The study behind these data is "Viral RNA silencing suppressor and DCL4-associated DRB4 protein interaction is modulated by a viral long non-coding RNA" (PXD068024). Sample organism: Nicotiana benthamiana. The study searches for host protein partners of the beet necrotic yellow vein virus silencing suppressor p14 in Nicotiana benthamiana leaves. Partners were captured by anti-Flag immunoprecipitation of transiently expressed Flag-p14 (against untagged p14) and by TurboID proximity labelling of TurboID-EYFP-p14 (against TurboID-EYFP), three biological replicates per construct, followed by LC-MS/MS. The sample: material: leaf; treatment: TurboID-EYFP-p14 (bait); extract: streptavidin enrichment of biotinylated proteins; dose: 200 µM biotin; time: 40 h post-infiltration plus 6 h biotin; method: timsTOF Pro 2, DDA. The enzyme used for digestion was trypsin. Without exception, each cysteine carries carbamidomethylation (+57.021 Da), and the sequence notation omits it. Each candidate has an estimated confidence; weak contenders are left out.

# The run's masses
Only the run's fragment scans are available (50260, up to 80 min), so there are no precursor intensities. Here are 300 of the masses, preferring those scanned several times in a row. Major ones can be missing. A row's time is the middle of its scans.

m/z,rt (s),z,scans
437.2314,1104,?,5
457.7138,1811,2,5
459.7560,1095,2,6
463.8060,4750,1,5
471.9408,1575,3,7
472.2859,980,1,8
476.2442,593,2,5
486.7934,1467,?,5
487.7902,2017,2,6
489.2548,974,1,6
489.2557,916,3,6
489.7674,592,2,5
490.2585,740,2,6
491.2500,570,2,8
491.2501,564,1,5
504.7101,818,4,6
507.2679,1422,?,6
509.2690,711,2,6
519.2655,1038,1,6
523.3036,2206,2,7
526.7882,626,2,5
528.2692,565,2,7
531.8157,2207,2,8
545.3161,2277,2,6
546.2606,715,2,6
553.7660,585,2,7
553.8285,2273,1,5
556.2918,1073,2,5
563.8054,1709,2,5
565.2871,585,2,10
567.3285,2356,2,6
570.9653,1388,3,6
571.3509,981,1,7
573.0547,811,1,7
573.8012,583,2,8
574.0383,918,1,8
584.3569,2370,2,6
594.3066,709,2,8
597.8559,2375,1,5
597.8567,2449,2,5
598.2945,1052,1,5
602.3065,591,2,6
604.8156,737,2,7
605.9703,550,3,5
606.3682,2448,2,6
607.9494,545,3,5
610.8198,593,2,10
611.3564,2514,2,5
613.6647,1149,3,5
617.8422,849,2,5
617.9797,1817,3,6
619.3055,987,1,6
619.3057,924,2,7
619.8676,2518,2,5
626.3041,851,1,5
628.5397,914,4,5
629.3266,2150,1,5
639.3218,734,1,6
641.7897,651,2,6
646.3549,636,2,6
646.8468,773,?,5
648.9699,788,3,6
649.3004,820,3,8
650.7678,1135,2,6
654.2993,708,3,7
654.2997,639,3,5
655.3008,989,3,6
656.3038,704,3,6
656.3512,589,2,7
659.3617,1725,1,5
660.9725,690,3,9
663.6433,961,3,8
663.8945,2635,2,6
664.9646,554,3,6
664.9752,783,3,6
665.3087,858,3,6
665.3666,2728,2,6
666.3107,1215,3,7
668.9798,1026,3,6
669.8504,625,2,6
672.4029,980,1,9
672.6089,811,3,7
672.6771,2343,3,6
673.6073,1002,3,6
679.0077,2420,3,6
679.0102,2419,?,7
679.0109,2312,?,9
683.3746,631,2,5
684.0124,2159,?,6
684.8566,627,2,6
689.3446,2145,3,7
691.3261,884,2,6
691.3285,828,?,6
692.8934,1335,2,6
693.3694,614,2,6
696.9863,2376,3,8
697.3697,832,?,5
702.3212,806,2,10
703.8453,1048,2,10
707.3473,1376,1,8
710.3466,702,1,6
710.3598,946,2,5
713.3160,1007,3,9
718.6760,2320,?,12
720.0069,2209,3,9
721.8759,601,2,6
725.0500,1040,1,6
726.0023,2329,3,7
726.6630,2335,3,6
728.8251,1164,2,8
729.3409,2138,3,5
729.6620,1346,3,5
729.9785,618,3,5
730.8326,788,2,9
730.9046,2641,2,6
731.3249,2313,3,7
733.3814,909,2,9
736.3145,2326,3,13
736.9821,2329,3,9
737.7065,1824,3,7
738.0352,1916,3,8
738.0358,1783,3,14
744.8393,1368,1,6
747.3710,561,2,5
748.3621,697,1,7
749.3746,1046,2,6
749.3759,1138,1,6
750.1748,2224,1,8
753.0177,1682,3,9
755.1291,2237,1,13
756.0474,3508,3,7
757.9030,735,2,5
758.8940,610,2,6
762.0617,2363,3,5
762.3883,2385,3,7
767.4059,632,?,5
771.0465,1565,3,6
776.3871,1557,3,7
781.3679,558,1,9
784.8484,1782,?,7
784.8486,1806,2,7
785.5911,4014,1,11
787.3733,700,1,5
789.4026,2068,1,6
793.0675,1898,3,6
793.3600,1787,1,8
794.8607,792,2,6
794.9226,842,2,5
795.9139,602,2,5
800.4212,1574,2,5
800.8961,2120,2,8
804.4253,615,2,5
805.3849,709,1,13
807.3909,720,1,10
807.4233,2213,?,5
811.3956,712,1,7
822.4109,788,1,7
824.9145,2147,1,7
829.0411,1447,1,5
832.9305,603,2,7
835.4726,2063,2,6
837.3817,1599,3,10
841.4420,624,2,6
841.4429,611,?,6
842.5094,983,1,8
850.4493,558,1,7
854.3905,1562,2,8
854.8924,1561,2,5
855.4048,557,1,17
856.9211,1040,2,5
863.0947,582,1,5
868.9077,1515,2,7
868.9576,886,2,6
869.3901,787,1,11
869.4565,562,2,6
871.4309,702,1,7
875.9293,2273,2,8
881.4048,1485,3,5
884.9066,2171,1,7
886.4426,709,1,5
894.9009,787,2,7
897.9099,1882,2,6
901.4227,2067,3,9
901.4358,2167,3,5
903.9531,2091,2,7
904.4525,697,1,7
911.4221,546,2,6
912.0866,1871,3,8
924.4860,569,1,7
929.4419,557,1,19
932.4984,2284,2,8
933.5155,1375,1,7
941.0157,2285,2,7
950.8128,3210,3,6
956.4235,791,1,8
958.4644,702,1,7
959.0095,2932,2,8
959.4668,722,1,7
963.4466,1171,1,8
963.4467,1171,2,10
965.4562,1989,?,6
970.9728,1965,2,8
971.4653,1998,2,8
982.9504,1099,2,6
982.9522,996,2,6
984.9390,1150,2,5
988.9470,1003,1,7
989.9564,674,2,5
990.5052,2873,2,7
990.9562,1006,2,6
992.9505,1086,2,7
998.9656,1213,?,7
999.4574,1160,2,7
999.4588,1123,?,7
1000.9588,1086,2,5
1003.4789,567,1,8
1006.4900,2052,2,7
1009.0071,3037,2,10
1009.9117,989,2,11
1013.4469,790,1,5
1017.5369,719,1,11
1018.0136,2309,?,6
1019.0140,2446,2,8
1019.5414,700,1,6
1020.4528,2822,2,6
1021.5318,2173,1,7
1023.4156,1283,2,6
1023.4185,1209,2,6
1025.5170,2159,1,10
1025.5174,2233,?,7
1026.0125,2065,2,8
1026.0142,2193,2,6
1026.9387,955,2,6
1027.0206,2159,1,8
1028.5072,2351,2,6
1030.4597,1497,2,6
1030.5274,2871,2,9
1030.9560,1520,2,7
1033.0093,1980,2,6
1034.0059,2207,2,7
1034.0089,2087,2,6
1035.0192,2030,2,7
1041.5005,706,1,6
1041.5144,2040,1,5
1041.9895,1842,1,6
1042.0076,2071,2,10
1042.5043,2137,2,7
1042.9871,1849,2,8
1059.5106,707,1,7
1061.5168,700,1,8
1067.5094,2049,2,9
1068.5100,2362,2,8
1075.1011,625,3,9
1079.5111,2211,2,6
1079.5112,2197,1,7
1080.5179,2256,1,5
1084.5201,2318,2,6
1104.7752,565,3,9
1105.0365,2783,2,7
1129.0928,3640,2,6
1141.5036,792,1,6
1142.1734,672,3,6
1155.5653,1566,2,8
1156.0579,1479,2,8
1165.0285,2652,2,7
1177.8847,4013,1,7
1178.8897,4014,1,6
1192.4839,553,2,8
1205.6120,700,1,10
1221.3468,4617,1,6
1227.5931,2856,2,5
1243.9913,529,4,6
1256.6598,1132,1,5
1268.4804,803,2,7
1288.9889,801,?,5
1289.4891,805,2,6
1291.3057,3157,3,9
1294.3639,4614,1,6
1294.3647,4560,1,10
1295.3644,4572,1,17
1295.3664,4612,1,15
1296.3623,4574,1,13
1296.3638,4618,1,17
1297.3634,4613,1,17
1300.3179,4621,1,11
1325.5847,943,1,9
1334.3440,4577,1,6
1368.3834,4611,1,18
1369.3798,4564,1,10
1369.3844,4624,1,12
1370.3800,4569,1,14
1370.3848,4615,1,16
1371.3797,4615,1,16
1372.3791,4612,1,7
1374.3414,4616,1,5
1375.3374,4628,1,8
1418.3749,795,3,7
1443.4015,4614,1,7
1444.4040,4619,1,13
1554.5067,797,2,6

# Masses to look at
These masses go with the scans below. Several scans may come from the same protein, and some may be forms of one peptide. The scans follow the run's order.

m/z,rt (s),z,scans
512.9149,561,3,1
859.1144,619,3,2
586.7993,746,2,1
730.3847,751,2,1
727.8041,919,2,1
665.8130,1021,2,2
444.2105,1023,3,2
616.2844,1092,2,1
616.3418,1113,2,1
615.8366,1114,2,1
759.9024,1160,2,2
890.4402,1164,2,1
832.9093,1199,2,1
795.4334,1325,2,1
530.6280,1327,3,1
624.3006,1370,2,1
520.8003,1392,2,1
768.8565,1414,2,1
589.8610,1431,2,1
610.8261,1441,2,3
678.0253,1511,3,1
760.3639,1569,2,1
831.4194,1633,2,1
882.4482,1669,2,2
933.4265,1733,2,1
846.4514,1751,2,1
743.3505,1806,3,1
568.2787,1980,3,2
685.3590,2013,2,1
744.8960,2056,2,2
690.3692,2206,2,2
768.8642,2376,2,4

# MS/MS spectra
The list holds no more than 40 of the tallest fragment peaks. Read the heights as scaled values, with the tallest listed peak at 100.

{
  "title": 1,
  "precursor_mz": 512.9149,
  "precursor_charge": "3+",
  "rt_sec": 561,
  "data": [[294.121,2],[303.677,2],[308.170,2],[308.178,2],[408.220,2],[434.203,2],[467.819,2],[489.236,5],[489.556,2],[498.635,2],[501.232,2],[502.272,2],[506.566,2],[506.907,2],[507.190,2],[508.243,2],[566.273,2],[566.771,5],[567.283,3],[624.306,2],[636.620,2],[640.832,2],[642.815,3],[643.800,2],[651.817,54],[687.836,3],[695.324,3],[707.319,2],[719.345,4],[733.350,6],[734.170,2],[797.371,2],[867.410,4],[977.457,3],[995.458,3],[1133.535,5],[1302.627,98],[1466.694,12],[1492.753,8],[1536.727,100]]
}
Putative peptide: AYGIHQATEMCKK
Estimated probability: 99%
Annotated peaks:
- internal-GIH, 308.170
- y7^2, 434.203
- y8-H2O^2, 489.236
- precursor-H2O^3, 506.907
- y4, 566.273
- y9^2, 566.771
- y11-H2O^2, 642.815
- y11^2, 651.817
- y5, 695.324
- y12^2, 733.350
- y7, 867.410
- y8-H2O, 977.457
- y8, 995.458
- y11, 1302.627
- precursor, 1536.727

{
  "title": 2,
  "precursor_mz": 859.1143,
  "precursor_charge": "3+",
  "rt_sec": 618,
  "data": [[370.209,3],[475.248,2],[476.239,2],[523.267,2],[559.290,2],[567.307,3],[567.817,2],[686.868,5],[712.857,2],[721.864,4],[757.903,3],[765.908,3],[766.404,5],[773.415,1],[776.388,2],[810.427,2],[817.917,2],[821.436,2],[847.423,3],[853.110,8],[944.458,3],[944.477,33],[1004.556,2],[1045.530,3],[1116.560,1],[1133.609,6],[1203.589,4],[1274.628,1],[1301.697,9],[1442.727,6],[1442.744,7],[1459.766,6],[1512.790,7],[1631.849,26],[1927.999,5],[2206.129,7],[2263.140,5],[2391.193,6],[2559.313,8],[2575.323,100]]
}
Putative peptide: none found

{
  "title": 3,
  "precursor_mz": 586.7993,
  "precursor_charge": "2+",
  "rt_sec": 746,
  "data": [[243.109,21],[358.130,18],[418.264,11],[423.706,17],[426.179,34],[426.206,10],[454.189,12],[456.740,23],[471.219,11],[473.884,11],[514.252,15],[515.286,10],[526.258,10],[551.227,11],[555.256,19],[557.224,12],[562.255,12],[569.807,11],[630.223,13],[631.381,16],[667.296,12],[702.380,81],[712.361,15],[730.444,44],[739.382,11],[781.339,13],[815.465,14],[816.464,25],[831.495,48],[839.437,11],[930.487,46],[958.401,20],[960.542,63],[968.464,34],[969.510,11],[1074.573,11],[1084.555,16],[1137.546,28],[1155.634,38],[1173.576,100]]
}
Putative peptide: GNADINN[+0.9840]NVLK
Estimated probability: 20%
Not ruled out: GNADIN[+0.9840]NNVLK, 20%; GNADINNN[+0.9840]VLK, 15%
Positional isomers that this scan does not fully resolve.
Annotated peaks under the best match:
- b3, 243.109
- b4, 358.130
- b5-NH3, 454.189
- y8-H2O^2, 456.740
- b5, 471.219
- y6, 702.380
- y7, 815.465
- y8, 930.487

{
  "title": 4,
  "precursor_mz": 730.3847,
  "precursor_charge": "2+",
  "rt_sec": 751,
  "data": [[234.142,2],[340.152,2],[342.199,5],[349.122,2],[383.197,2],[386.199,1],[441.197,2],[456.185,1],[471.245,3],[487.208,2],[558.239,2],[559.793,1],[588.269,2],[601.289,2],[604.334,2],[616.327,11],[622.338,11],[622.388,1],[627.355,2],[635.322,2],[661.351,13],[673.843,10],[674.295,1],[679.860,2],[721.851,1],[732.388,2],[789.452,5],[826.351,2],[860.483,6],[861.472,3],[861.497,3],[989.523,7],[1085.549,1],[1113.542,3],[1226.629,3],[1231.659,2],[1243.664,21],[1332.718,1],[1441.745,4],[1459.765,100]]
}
Putative peptide: IDLEEAKGQEISK
Estimated probability: 99%
Annotated peaks:
- y2, 234.142
- b3, 342.199
- b4, 471.245
- y10^2, 559.793
- y5, 604.334
- y11^2, 616.327
- y6, 661.351
- y12^2, 673.843
- y7, 789.452
- y8, 860.483
- y9, 989.523
- a10, 1085.549
- b10, 1113.542
- b11, 1226.629
- y11, 1231.659
- precursor, 1459.765

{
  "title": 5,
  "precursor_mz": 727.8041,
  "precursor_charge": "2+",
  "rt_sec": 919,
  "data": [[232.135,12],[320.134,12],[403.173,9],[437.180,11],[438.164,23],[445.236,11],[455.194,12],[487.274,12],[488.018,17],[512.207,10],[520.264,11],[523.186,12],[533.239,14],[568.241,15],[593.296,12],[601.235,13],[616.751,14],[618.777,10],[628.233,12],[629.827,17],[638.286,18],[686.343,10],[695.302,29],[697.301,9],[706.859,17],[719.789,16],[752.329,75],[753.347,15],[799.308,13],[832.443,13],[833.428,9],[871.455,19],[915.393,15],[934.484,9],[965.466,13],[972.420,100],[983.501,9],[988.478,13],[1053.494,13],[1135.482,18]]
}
Putative peptide: FGDYGYGGGEYGGR
Estimated probability: 90%
Annotated peaks:
- y11^2, 568.241
- y12-H2O^2, 616.751
- y6, 638.286
- y7, 695.302
- y8, 752.329
- b8-H2O, 799.308
- y9, 915.393
- y10, 972.420
- y11, 1135.482

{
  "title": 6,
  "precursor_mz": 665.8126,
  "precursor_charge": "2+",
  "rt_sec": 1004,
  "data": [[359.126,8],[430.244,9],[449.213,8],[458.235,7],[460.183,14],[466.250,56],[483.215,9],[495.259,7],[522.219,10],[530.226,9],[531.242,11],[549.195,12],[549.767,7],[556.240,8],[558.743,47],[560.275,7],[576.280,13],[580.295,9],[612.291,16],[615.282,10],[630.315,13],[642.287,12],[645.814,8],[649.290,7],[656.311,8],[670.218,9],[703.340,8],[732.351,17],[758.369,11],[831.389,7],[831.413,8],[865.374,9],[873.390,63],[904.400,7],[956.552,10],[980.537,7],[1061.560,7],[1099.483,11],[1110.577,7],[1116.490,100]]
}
Putative peptide: TIGWDEYPHGR
Estimated probability: 65%
Not ruled out: TLGWDEYPHGR, 35%
I/L variants: identical fragment masses.
Annotated peaks under the best match:
- a4, 430.244
- b4, 458.235
- y4, 466.250
- y8^2, 530.226
- y9^2, 558.743
- y5-NH3, 612.291
- y10^2, 615.282
- y6, 758.369
- b7, 865.374
- y7, 873.390
- b9, 1099.483
- y9, 1116.490

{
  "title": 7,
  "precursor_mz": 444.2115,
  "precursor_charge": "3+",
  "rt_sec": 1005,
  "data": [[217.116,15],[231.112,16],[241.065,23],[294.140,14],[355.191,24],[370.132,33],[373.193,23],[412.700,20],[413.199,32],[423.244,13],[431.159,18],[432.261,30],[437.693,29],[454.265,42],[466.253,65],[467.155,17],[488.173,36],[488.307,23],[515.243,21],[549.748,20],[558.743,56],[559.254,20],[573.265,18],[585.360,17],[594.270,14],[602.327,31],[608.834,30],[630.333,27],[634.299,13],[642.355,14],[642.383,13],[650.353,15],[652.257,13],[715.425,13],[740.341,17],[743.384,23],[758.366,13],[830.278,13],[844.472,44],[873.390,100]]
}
Putative peptide: TIGWDEYPHGR
Estimated probability: 60%
Not ruled out: TLGWDEYPHGR, 30%
I/L variants: identical fragment masses.
Annotated peaks under the best match:
- internal-WDE, 431.159
- y4, 466.253
- y9-H2O^2, 549.748
- y9^2, 558.743
- b5, 573.265
- y6-H2O, 740.341
- y6, 758.366
- y7, 873.390

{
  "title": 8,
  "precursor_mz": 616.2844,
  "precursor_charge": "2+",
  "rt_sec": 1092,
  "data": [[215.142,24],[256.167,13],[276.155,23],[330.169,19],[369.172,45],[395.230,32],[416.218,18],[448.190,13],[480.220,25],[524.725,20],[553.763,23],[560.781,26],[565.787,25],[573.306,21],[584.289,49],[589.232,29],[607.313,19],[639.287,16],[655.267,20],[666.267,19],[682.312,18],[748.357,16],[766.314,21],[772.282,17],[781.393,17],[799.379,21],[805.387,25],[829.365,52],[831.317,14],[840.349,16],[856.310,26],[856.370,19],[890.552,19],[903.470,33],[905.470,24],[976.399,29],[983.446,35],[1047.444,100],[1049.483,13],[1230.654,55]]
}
Putative peptide: ALAM[+15.9949]FNYEEK
Estimated probability: 99%
Annotated peaks:
- b3, 256.167
- y2, 276.155
- precursor-CH4SO^2, 584.289
- y5, 682.312
- y6, 829.365
- y7, 976.399
- y8-CH4SO, 983.446
- y8, 1047.444

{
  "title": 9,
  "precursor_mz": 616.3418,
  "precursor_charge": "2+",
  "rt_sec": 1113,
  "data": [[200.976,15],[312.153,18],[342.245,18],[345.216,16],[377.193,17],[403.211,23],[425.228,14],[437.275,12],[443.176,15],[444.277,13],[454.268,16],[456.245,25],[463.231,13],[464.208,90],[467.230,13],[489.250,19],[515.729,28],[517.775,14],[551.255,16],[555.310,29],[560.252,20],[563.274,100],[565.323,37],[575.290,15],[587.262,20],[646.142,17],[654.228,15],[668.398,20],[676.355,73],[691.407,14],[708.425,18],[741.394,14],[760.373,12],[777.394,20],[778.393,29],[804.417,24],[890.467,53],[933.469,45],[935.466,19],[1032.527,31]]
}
Putative peptide: VVVEQIVSSDR as its M+1 isotope
Estimated probability: 99%
Annotated peaks:
- internal-VVEQ, 456.245
- y4, 464.208
- y8^2, 467.230
- b5, 555.310
- y5, 563.274
- b6, 668.398
- y6, 676.355
- y7, 804.417
- y8, 933.469
- y9, 1032.527

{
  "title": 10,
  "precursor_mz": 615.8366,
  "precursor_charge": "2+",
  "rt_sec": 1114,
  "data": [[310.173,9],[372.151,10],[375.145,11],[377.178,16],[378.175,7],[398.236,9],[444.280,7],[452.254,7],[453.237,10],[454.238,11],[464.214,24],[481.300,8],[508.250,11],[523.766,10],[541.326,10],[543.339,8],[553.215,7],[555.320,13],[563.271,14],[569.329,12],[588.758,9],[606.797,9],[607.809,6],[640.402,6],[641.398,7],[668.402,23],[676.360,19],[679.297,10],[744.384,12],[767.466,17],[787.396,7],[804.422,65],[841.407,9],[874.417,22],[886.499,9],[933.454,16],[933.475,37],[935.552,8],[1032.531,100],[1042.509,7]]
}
Putative peptide: VVVEQIVSSDR
Estimated probability: 99%
Annotated peaks:
- y3, 377.178
- y4, 464.214
- y9-NH3^2, 508.250
- b5, 555.320
- y5, 563.271
- a6, 640.402
- b6, 668.402
- y6, 676.360
- b7, 767.466
- y7-NH3, 787.396
- y7, 804.422
- y8, 933.454
- y9, 1032.531

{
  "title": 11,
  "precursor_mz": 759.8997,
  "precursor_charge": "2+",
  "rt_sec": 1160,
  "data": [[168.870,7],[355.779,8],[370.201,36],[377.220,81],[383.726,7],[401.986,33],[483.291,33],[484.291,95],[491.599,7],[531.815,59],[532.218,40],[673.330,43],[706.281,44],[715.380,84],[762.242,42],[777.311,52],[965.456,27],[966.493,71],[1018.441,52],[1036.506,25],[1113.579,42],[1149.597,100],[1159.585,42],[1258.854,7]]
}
Putative peptide: AALNLASYGSSHSLK
Estimated probability: 90%
Annotated peaks:
- b5, 483.291
- y4, 484.291
- y7, 715.380
- y9, 965.456
- y10, 1036.506
- y11, 1149.597

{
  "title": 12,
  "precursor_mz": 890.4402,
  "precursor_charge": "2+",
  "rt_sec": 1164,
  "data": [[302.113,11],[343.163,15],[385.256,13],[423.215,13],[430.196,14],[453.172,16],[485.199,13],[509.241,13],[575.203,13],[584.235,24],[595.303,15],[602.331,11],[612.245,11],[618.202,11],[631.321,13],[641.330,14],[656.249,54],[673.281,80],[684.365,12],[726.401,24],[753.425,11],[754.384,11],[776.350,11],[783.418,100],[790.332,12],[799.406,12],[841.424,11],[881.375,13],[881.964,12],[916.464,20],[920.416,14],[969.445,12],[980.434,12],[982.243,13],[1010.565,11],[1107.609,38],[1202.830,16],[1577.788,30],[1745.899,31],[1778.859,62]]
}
Putative peptide: SNLDNEPQVGPM[+15.9949]PLPR
Estimated probability: 90%
Annotated peaks:
- internal-NLD, 343.163
- y3, 385.256
- b4, 430.196
- b6-NH3, 656.249
- b6, 673.281
- y6, 726.401
- y7, 783.418
- b8-NH3, 881.375
- b9-NH3, 980.434
- y9, 1010.565
- y10, 1107.609

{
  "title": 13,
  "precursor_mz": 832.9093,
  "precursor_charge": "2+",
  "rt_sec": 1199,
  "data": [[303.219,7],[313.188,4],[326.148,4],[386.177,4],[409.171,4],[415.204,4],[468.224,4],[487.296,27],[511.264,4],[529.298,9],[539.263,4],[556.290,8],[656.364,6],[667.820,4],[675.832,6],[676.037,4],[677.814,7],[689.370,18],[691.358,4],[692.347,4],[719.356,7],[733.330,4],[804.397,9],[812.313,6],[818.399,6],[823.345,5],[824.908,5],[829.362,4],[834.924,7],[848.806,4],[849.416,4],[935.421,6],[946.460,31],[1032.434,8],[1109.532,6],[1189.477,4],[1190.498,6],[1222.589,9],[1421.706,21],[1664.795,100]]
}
Putative peptide: GWAQLYQESDPSRK
Estimated probability: 99%
Annotated peaks:
- y2, 303.219
- internal-AQL, 313.188
- y4, 487.296
- b5-NH3, 539.263
- b5, 556.290
- y11^2, 675.832
- y6, 689.370
- a6, 691.358
- b6, 719.356
- y13^2, 804.397
- y7, 818.399
- y8, 946.460
- y9, 1109.532
- y10, 1222.589
- y12, 1421.706

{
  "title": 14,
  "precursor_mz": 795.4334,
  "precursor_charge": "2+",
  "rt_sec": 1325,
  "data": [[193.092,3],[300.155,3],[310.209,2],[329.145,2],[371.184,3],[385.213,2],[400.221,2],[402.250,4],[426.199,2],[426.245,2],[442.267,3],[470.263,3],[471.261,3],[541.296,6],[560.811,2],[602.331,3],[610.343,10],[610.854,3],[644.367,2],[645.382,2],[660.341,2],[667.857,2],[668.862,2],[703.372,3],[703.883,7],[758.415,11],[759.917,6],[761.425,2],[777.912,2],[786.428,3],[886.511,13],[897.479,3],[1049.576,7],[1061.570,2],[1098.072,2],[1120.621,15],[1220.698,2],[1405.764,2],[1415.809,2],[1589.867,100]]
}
Putative peptide: AIADVAYKNEINLR
Estimated probability: 99%
Annotated peaks:
- internal-IAD, 300.155
- y3-NH3, 385.213
- y3, 402.250
- a5, 442.267
- b5, 470.263
- b6, 541.296
- y9^2, 560.811
- y10^2, 610.343
- y5, 644.367
- y11^2, 667.857
- y12^2, 703.372
- y6, 758.415
- y13^2, 759.917
- precursor-H2O^2, 786.428
- y7, 886.511
- y8, 1049.576
- y9, 1120.621
- y12, 1405.764
- precursor, 1589.867

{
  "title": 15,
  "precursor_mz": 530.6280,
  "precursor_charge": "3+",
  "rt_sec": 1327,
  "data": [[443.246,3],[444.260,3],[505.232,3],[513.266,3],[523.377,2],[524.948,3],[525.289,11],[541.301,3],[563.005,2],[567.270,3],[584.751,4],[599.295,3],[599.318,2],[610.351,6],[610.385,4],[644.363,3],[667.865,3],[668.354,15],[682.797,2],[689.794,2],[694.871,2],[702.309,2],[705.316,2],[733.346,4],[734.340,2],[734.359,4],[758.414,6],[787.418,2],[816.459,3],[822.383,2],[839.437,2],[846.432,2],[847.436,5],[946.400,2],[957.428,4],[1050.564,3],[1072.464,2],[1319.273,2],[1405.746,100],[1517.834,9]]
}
The same neutral mass as scan 14, at another charge and at about the same time. Shared peaks include that scan's b6, y5, y6, y10^2, y11^2 and y12.
Putative peptide: AIADVAYKNEINLR
Estimated probability: 90%
Annotated peaks:
- precursor-NH3^3, 524.948
- y8^2, 525.289
- b6, 541.301
- y10^2, 610.351
- y5, 644.363
- y11^2, 667.865
- y12-NH3^2, 694.871
- y6, 758.414
- y12, 1405.746

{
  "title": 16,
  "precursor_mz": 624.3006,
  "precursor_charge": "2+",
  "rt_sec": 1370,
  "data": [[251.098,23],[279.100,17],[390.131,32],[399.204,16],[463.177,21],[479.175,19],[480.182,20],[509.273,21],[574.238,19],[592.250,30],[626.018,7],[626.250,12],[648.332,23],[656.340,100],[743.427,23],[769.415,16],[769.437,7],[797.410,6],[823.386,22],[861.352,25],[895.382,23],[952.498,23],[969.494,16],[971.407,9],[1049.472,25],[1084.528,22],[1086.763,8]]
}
Putative peptide: YDEAIFAYQK
Estimated probability: 99%
Annotated peaks:
- a2, 251.098
- b2, 279.100
- b3-H2O, 390.131
- b4, 479.175
- y4, 509.273
- b5, 592.250
- y5, 656.340
- y6, 769.415
- y8, 969.494
- y9, 1084.528

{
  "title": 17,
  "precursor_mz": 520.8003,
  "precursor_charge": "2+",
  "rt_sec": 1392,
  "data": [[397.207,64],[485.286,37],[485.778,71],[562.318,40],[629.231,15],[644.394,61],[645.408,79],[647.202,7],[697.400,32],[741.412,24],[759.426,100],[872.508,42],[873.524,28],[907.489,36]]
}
Putative peptide: APIDPSTLVK
Estimated probability: 90%
Annotated peaks:
- b4, 397.207
- y9^2, 485.286
- y6, 644.394
- y7-H2O, 741.412
- y7, 759.426
- y8, 872.508

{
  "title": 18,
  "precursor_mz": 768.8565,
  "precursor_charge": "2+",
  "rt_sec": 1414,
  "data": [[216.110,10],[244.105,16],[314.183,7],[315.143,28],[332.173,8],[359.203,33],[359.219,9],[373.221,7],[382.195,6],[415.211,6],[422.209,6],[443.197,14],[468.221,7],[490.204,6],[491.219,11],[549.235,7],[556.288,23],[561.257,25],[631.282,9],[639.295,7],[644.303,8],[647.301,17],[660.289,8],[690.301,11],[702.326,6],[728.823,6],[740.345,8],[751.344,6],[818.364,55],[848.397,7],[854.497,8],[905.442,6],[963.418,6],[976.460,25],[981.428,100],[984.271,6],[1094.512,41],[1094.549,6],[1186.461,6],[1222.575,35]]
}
Relative to scan 13, the neutral mass is about 128.11 Da lighter. The peaks in common include scan 13's b5. Moved by the same mass, divided by the ion's charge: scan 13's y6 to 561.257 (y5 here), y7 to 690.301 (y6 here), y8 to 818.364 (y7 here), y9 to 981.428 (y8 here), y13^2 to 740.345 (y12^2 here).
Putative peptide: GWAQLYQESDPSR
Estimated probability: 99%
Annotated peaks:
- a2, 216.110
- b2, 244.105
- b3, 315.143
- y3, 359.203
- a4, 415.211
- b4, 443.197
- y8^2, 491.219
- b5, 556.288
- y5, 561.257
- y11^2, 647.301
- y6, 690.301
- b6-NH3, 702.326
- y12^2, 740.345
- y7, 818.364
- y8-H2O, 963.418
- b8, 976.460
- y8, 981.428
- y9, 1094.512
- y10, 1222.575

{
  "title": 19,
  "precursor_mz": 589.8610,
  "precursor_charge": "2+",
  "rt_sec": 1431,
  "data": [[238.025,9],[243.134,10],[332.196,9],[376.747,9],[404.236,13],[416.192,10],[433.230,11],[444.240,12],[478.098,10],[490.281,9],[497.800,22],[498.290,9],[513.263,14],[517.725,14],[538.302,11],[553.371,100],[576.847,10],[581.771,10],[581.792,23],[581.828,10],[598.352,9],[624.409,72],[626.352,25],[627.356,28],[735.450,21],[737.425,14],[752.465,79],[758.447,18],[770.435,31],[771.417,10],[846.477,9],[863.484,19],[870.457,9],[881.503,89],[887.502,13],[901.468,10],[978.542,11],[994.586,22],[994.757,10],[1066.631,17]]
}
Putative peptide: IAIEQAPPVIK
Estimated probability: 99%
Annotated peaks:
- internal-IE, 243.134
- y9^2, 497.800
- y5, 553.371
- a6, 598.352
- y6, 624.409
- b6, 626.352
- y7-NH3, 735.450
- y7, 752.465
- y8, 881.503
- y9, 994.586

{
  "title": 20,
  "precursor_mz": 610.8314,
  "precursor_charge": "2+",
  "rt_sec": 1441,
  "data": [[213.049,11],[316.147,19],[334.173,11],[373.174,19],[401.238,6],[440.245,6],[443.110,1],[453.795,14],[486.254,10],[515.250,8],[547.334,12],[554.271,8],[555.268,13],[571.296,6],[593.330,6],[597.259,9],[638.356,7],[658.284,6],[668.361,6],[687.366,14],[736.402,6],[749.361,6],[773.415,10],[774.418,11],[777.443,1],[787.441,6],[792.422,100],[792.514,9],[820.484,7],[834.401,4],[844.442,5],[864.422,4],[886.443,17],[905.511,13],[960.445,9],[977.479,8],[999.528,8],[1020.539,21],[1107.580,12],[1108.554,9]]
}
Putative peptide: ISDIGSTIVMGK
Estimated probability: 99%
Annotated peaks:
- b3, 316.147
- internal-SDIG, 373.174
- internal-STIV, 401.238
- b5, 486.254
- y5, 547.334
- b6-H2O, 555.268
- y8-H2O, 774.418
- y8, 792.422
- y9, 905.511
- b10-H2O, 999.528
- y10, 1020.539
- y11, 1107.580

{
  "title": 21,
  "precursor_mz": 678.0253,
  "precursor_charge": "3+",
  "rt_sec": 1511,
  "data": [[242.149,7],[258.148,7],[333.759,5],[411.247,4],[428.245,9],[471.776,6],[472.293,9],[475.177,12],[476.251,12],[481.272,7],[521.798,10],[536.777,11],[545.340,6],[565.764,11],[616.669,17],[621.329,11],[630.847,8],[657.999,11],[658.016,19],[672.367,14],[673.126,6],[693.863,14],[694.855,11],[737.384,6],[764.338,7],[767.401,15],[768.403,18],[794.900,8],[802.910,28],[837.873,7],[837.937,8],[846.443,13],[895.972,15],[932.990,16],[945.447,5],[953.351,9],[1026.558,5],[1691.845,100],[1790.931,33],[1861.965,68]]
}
Putative peptide: AVAVSAFQSETPRPVMVSR
Estimated probability: 90%
Annotated peaks:
- b3, 242.149
- internal-AVS, 258.148
- b5, 428.245
- b6-H2O, 481.272
- y9^2, 521.798
- y11-NH3^2, 621.329
- y12^2, 693.863
- y13^2, 767.401
- y14^2, 802.910
- y15^2, 846.443
- y16^2, 895.972
- y15, 1691.845
- y16, 1790.931
- y17, 1861.965

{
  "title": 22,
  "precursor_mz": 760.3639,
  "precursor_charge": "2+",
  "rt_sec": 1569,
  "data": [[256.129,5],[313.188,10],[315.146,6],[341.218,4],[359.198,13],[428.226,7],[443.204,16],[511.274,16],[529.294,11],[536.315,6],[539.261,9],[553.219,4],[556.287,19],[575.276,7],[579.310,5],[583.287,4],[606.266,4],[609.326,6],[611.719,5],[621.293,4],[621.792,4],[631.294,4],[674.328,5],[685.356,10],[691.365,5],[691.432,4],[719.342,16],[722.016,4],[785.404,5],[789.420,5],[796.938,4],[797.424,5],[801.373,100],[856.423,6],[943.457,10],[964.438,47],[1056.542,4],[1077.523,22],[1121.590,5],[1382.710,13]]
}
Putative peptide: GWAQLYPETDPSR
Estimated probability: 99%
Annotated peaks:
- internal-AQL, 313.188
- b3, 315.146
- y3, 359.198
- b4, 443.204
- y9^2, 539.261
- b5, 556.287
- y5, 575.276
- b6, 719.342
- y7, 801.373
- y8, 964.438
- y9, 1077.523
Probably mixed in: IVQSQEPLPEVLSANTGAGTHK [z=3] - b3 341.218, y9 856.423, y10 943.457, y11 1056.542, b10 1121.590

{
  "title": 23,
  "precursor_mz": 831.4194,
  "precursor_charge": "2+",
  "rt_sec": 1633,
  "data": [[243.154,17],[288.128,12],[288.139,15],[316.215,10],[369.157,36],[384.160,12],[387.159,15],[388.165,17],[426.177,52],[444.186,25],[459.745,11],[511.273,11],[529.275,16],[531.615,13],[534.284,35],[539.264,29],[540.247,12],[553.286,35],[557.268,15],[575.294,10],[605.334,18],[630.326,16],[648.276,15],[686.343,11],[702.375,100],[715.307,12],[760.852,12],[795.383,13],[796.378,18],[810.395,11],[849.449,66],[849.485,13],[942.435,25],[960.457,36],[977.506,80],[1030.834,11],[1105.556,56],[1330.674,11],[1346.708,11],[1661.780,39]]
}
Putative peptide: EWAGIQQFPAATQSK
Estimated probability: 99%
Annotated peaks:
- a2, 288.139
- b3-H2O, 369.157
- b3, 387.159
- b4-H2O, 426.177
- b4, 444.186
- a5, 529.275
- y5, 534.284
- b5-H2O, 539.264
- y10^2, 553.286
- b5, 557.268
- y6, 605.334
- y7, 702.375
- b7-H2O, 795.383
- b7-NH3, 796.378
- y8, 849.449
- b8-H2O, 942.435
- b8, 960.457
- y9, 977.506
- y10, 1105.556
- y13, 1346.708

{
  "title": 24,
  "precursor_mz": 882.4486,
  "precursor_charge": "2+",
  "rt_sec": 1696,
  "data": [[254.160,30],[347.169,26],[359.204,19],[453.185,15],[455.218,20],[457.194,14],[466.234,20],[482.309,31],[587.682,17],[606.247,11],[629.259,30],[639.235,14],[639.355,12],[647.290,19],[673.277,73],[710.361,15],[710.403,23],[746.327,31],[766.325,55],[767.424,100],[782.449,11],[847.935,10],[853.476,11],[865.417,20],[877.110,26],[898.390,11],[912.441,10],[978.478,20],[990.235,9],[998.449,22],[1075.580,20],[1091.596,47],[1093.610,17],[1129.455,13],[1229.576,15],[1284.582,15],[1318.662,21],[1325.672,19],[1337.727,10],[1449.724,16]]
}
Relative to scan 12, this peptide measures about 15.98 Da lighter. The peaks in common include scan 12's b6. Shifted by that mass: scan 12's y6 to 710.403, y7 to 767.424.
Putative peptide: SNLDNEPQVGPMPLPR
Estimated probability: 90%
Annotated peaks:
- y2-H2O, 254.160
- y4, 482.309
- b6, 673.277
- y6, 710.403
- y7, 767.424
- b8, 898.390
- y10, 1091.596
- y13, 1449.724

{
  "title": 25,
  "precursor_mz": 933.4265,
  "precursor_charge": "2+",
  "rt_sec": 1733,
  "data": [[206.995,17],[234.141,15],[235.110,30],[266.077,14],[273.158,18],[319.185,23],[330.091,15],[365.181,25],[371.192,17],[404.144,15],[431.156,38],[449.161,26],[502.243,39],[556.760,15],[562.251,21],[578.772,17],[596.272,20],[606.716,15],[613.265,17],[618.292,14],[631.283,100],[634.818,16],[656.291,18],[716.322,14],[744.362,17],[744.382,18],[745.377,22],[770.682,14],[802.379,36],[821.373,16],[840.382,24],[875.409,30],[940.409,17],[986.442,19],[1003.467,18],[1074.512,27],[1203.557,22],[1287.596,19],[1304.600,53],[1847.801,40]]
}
Putative peptide: FDEGLTEAQMIEHMSK
Estimated probability: 99%
Annotated peaks:
- y2, 234.141
- a2, 235.110
- y3, 365.181
- b4-H2O, 431.156
- b4, 449.161
- y4, 502.243
- b5, 562.251
- y5-H2O, 613.265
- y5, 631.283
- y6, 744.362
- y14^2, 802.379
- y7, 875.409
- y8-NH3, 986.442
- y8, 1003.467
- y9, 1074.512
- y10, 1203.557
- y11-NH3, 1287.596
- y11, 1304.600

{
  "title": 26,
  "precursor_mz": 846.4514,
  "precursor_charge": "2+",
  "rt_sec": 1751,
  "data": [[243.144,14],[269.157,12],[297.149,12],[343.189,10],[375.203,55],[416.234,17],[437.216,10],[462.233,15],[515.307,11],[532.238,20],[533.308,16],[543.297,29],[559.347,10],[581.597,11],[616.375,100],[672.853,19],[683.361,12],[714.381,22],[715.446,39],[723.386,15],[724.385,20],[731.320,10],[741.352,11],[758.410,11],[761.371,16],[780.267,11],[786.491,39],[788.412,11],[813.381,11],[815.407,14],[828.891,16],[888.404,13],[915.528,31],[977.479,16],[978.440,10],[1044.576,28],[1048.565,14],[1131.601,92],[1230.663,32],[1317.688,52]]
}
Putative peptide: FVQSVSEEAVGTGLIR
Estimated probability: 99%
Annotated peaks:
- b3, 375.203
- b4, 462.233
- b5-H2O, 543.297
- y5, 559.347
- y6, 616.375
- y14-H2O^2, 714.381
- y7, 715.446
- y14^2, 723.386
- y8, 786.491
- b8-H2O, 888.404
- y9, 915.528
- y10, 1044.576
- y11, 1131.601
- y12, 1230.663
- y13, 1317.688

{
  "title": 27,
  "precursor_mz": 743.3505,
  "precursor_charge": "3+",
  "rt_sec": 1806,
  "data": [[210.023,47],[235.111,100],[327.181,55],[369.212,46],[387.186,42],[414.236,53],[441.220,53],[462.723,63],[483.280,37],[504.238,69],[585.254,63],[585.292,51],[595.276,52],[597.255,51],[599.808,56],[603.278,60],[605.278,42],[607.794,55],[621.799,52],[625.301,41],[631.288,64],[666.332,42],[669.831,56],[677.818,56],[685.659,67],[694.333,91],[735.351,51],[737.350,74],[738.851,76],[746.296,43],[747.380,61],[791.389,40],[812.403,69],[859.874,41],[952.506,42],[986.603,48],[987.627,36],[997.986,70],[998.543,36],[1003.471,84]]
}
Putative peptide: FSKFDEGLTEAQMIEHMSK
Estimated probability: 90%
Annotated peaks:
- b2, 235.111
- b8^2, 462.723
- b9-H2O^2, 504.238
- b5, 625.301
- y5, 631.288
- y18^3, 694.333
- precursor-H2O^3, 737.350
- y15^2, 859.874
- y8, 1003.471

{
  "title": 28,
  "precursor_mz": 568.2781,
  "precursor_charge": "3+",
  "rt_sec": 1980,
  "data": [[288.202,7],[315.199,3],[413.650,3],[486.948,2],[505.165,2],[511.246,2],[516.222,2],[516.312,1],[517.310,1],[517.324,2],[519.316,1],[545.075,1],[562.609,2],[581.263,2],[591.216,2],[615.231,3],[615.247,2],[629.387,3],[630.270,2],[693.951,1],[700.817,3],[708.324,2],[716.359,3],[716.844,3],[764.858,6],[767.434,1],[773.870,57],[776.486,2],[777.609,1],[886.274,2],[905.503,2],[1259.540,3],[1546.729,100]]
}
Putative peptide: GVN[+0.9840]GTCAHEFIIDLR
Estimated probability: 85%
Annotated peaks:
- y2, 288.202
- y5^2, 315.199
- y4, 516.312
- precursor-NH3^3, 562.609
- y5, 629.387
- b13^2, 708.324
- y12^2, 716.359
- b14^2, 764.858
- y13^2, 773.870
- y7, 905.503
- y13, 1546.729

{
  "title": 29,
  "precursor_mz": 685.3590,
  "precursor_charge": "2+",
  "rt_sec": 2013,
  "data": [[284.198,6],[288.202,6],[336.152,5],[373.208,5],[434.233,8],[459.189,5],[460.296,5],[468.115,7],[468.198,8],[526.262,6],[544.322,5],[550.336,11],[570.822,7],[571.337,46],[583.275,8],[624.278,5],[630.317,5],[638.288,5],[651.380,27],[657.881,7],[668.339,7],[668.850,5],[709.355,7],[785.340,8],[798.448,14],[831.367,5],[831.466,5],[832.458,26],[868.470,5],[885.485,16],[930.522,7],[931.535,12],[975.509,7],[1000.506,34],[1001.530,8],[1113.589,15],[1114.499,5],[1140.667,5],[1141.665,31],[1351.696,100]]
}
Putative peptide: QQLDSFTYVLR
Estimated probability: 99%
Annotated peaks:
- y2, 288.202
- internal-SFT, 336.152
- y4, 550.336
- y5, 651.380
- y6, 798.448
- y7, 885.485
- y8, 1000.506
- y9, 1113.589

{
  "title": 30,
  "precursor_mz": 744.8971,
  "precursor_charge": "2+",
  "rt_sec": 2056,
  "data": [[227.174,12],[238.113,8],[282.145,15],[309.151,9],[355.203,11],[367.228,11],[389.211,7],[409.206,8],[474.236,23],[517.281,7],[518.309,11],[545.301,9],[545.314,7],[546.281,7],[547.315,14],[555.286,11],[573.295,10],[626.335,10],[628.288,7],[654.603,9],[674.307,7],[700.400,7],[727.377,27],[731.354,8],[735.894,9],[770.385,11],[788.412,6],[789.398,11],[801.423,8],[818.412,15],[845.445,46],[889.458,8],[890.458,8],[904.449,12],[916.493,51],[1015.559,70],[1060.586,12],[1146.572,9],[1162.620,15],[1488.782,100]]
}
Putative peptide: GPTAFVATPEFVPR
Estimated probability: 40%
Annotated peaks:
- b4-H2O, 309.151
- b5, 474.236
- y4, 518.309
- b6-H2O, 555.286
- b6, 573.295
- b7-H2O, 626.335
- b8-H2O, 727.377
- precursor-H2O^2, 735.894
- y7, 845.445
- y8, 916.493
- y9, 1015.559
- y10, 1162.620
- precursor, 1488.782

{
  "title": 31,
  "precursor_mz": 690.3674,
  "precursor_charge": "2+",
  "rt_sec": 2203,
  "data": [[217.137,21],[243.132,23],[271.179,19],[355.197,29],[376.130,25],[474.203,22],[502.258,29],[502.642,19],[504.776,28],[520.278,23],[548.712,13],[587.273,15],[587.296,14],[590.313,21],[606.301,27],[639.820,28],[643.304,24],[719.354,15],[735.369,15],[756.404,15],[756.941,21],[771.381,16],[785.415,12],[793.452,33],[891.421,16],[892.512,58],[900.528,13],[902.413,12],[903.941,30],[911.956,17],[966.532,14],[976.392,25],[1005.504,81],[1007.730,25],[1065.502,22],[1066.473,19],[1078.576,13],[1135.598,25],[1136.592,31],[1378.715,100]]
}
Putative peptide: LMGGEVSELVFAK
Estimated probability: 90%
Annotated peaks:
- a2, 217.137
- y7, 793.452
- y8, 892.512
- y10, 1078.576
- y11, 1135.598
- y11+i, 1136.592

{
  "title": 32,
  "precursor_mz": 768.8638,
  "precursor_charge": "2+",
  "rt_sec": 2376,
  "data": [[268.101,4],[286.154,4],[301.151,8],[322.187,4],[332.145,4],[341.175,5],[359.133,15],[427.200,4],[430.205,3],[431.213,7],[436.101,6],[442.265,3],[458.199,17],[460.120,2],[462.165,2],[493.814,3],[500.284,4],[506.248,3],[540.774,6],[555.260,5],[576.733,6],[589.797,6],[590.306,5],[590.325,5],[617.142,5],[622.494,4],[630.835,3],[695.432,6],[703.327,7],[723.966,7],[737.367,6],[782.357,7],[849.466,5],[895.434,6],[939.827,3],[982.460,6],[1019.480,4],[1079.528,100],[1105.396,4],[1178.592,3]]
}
Putative peptide: unidentified

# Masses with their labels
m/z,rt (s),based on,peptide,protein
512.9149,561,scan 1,AYGIHQATEMCKK,Methylenetetrahydrofolate reductase (A0A1S4DQY5)
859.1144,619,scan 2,unassigned,-
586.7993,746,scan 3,GNADINN[+0.9840]NVLK (only a guess),"Glycine cleavage system P protein (A0A1S3YYG2), if the peptide is right"
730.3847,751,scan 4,IDLEEAKGQEISK,Myosin-12 isoform X1 (A0AC58TCM2)
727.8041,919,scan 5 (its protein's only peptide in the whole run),FGDYGYGGGEYGGR,Heterogeneous nuclear ribonucleoprotein 1-like (A0A1U7W5C3) (rests on one peptide)
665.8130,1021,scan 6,TIGWDEYPHGR (I or L uncertain),Methylenetetrahydrofolate reductase (A0A1S4DQY5)
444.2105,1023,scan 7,TIGWDEYPHGR (I or L uncertain),Methylenetetrahydrofolate reductase (A0A1S4DQY5)
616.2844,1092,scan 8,ALAM[+15.9949]FNYEEK,NKAP-like protein (A0A1U7W7P4)
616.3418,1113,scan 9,VVVEQIVSSDR as its M+1 isotope,Myosin-12 isoform X1 (A0AC58TCM2)
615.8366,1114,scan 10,VVVEQIVSSDR,Myosin-12 isoform X1 (A0AC58TCM2)
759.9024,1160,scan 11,AALNLASYGSSHSLK,LOW QUALITY PROTEIN: uncharacterized protein LOC104224837 (A0A1U7W891)
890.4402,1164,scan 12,SNLDNEPQVGPM[+15.9949]PLPR,NKAP-like protein (A0A1U7W7P4)
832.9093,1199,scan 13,GWAQLYQESDPSRK,Methylenetetrahydrofolate reductase (A0A1S4DQY5)
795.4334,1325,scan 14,AIADVAYKNEINLR,Glycine cleavage system P protein (A0A1S3YYG2)
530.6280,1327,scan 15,AIADVAYKNEINLR,Glycine cleavage system P protein (A0A1S3YYG2)
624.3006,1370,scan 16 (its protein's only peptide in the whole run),YDEAIFAYQK,Uncharacterized protein LOC104242106 (A0A1U7XWU0) (rests on one peptide)
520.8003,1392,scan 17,APIDPSTLVK,LOW QUALITY PROTEIN: uncharacterized protein LOC104224837 (A0A1U7W891)
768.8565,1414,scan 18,GWAQLYQESDPSR,Methylenetetrahydrofolate reductase (A0A1S4DQY5)
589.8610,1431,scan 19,IAIEQAPPVIK,Myosin-12 isoform X1 (A0AC58TCM2)
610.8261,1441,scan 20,ISDIGSTIVMGK,LOW QUALITY PROTEIN: uncharacterized protein LOC104224837 (A0A1U7W891)
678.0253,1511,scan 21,AVAVSAFQSETPRPVMVSR,Translocase of chloroplast (A0A1S3YWJ9)
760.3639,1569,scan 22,GWAQLYPETDPSR,a variant or close relative of Methylenetetrahydrofolate reductase (A0A1S4DQY5)
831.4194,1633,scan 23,EWAGIQQFPAATQSK,Translocase of chloroplast (A0A1S3YWJ9)
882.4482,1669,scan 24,SNLDNEPQVGPMPLPR,NKAP-like protein (A0A1U7W7P4)
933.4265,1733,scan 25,FDEGLTEAQMIEHMSK,Glycine cleavage system P protein (A0A1S3YYG2)
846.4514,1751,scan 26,FVQSVSEEAVGTGLIR,signal-recognition-particle GTPase (A0A1U7VUD2)
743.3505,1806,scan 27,FSKFDEGLTEAQMIEHMSK,Glycine cleavage system P protein (A0A1S3YYG2)
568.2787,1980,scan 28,GVN[+0.9840]GTCAHEFIIDLR,Glycine cleavage system P protein (A0A1S3YYG2)
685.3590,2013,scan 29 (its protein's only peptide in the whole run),QQLDSFTYVLR,26S proteasome regulatory subunit RPN13 isoform X1 (A0A1U7Y355) (rests on one peptide)
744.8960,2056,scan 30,GPTAFVATPEFVPR (only a guess),-
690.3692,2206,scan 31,LMGGEVSELVFAK,signal-recognition-particle GTPase (A0A1U7VUD2)
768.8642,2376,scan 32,unassigned,-

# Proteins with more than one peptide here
- Scans 1, 6, 7, 13, 18 and 22: 5 peptides of Methylenetetrahydrofolate reductase (LOC107832493, A0A1S4DQY5, Nicotiana tabacum) or of its close relatives.
- Scans 4, 9, 10 and 19: 3 peptides of Myosin-12 isoform X1 (LOC107778286, A0AC58TCM2, Nicotiana tabacum). These scans cover residues 912-924, 952-962 and 1084-1094 of its 1570 residues.
- Scans 8, 12 and 24: 2 peptides of NKAP-like protein (LOC104221330, A0A1U7W7P4, Nicotiana sylvestris). These scans cover residues 375-390 and 469-478 of its 518 residues.
- Scans 11, 17 and 20: 3 peptides of LOW QUALITY PROTEIN: uncharacterized protein LOC104224837 (LOC104224837, A0A1U7W891, Nicotiana sylvestris). These scans cover residues 343-352, 377-391 and 419-430 of its 880 residues.
- Scans 14, 15, 25, 27 and 28: 4 peptides of Glycine cleavage system P protein (LOC107781010, A0A1S3YYG2, Nicotiana tabacum). These scans cover residues 126-144, 472-485 and 881-895 of its 1043 residues. Scan 3 may belong here too.
- Scans 21 and 23: 2 peptides of Translocase of chloroplast (LOC107780482, A0A1S3YWJ9, Nicotiana tabacum). These scans cover residues 8-22 and 62-80 of its 301 residues.
- Scans 26 and 31: 2 peptides of signal-recognition-particle GTPase (LOC104219555, A0A1U7VUD2, Nicotiana sylvestris). These scans cover residues 126-141 and 160-172 of its 563 residues.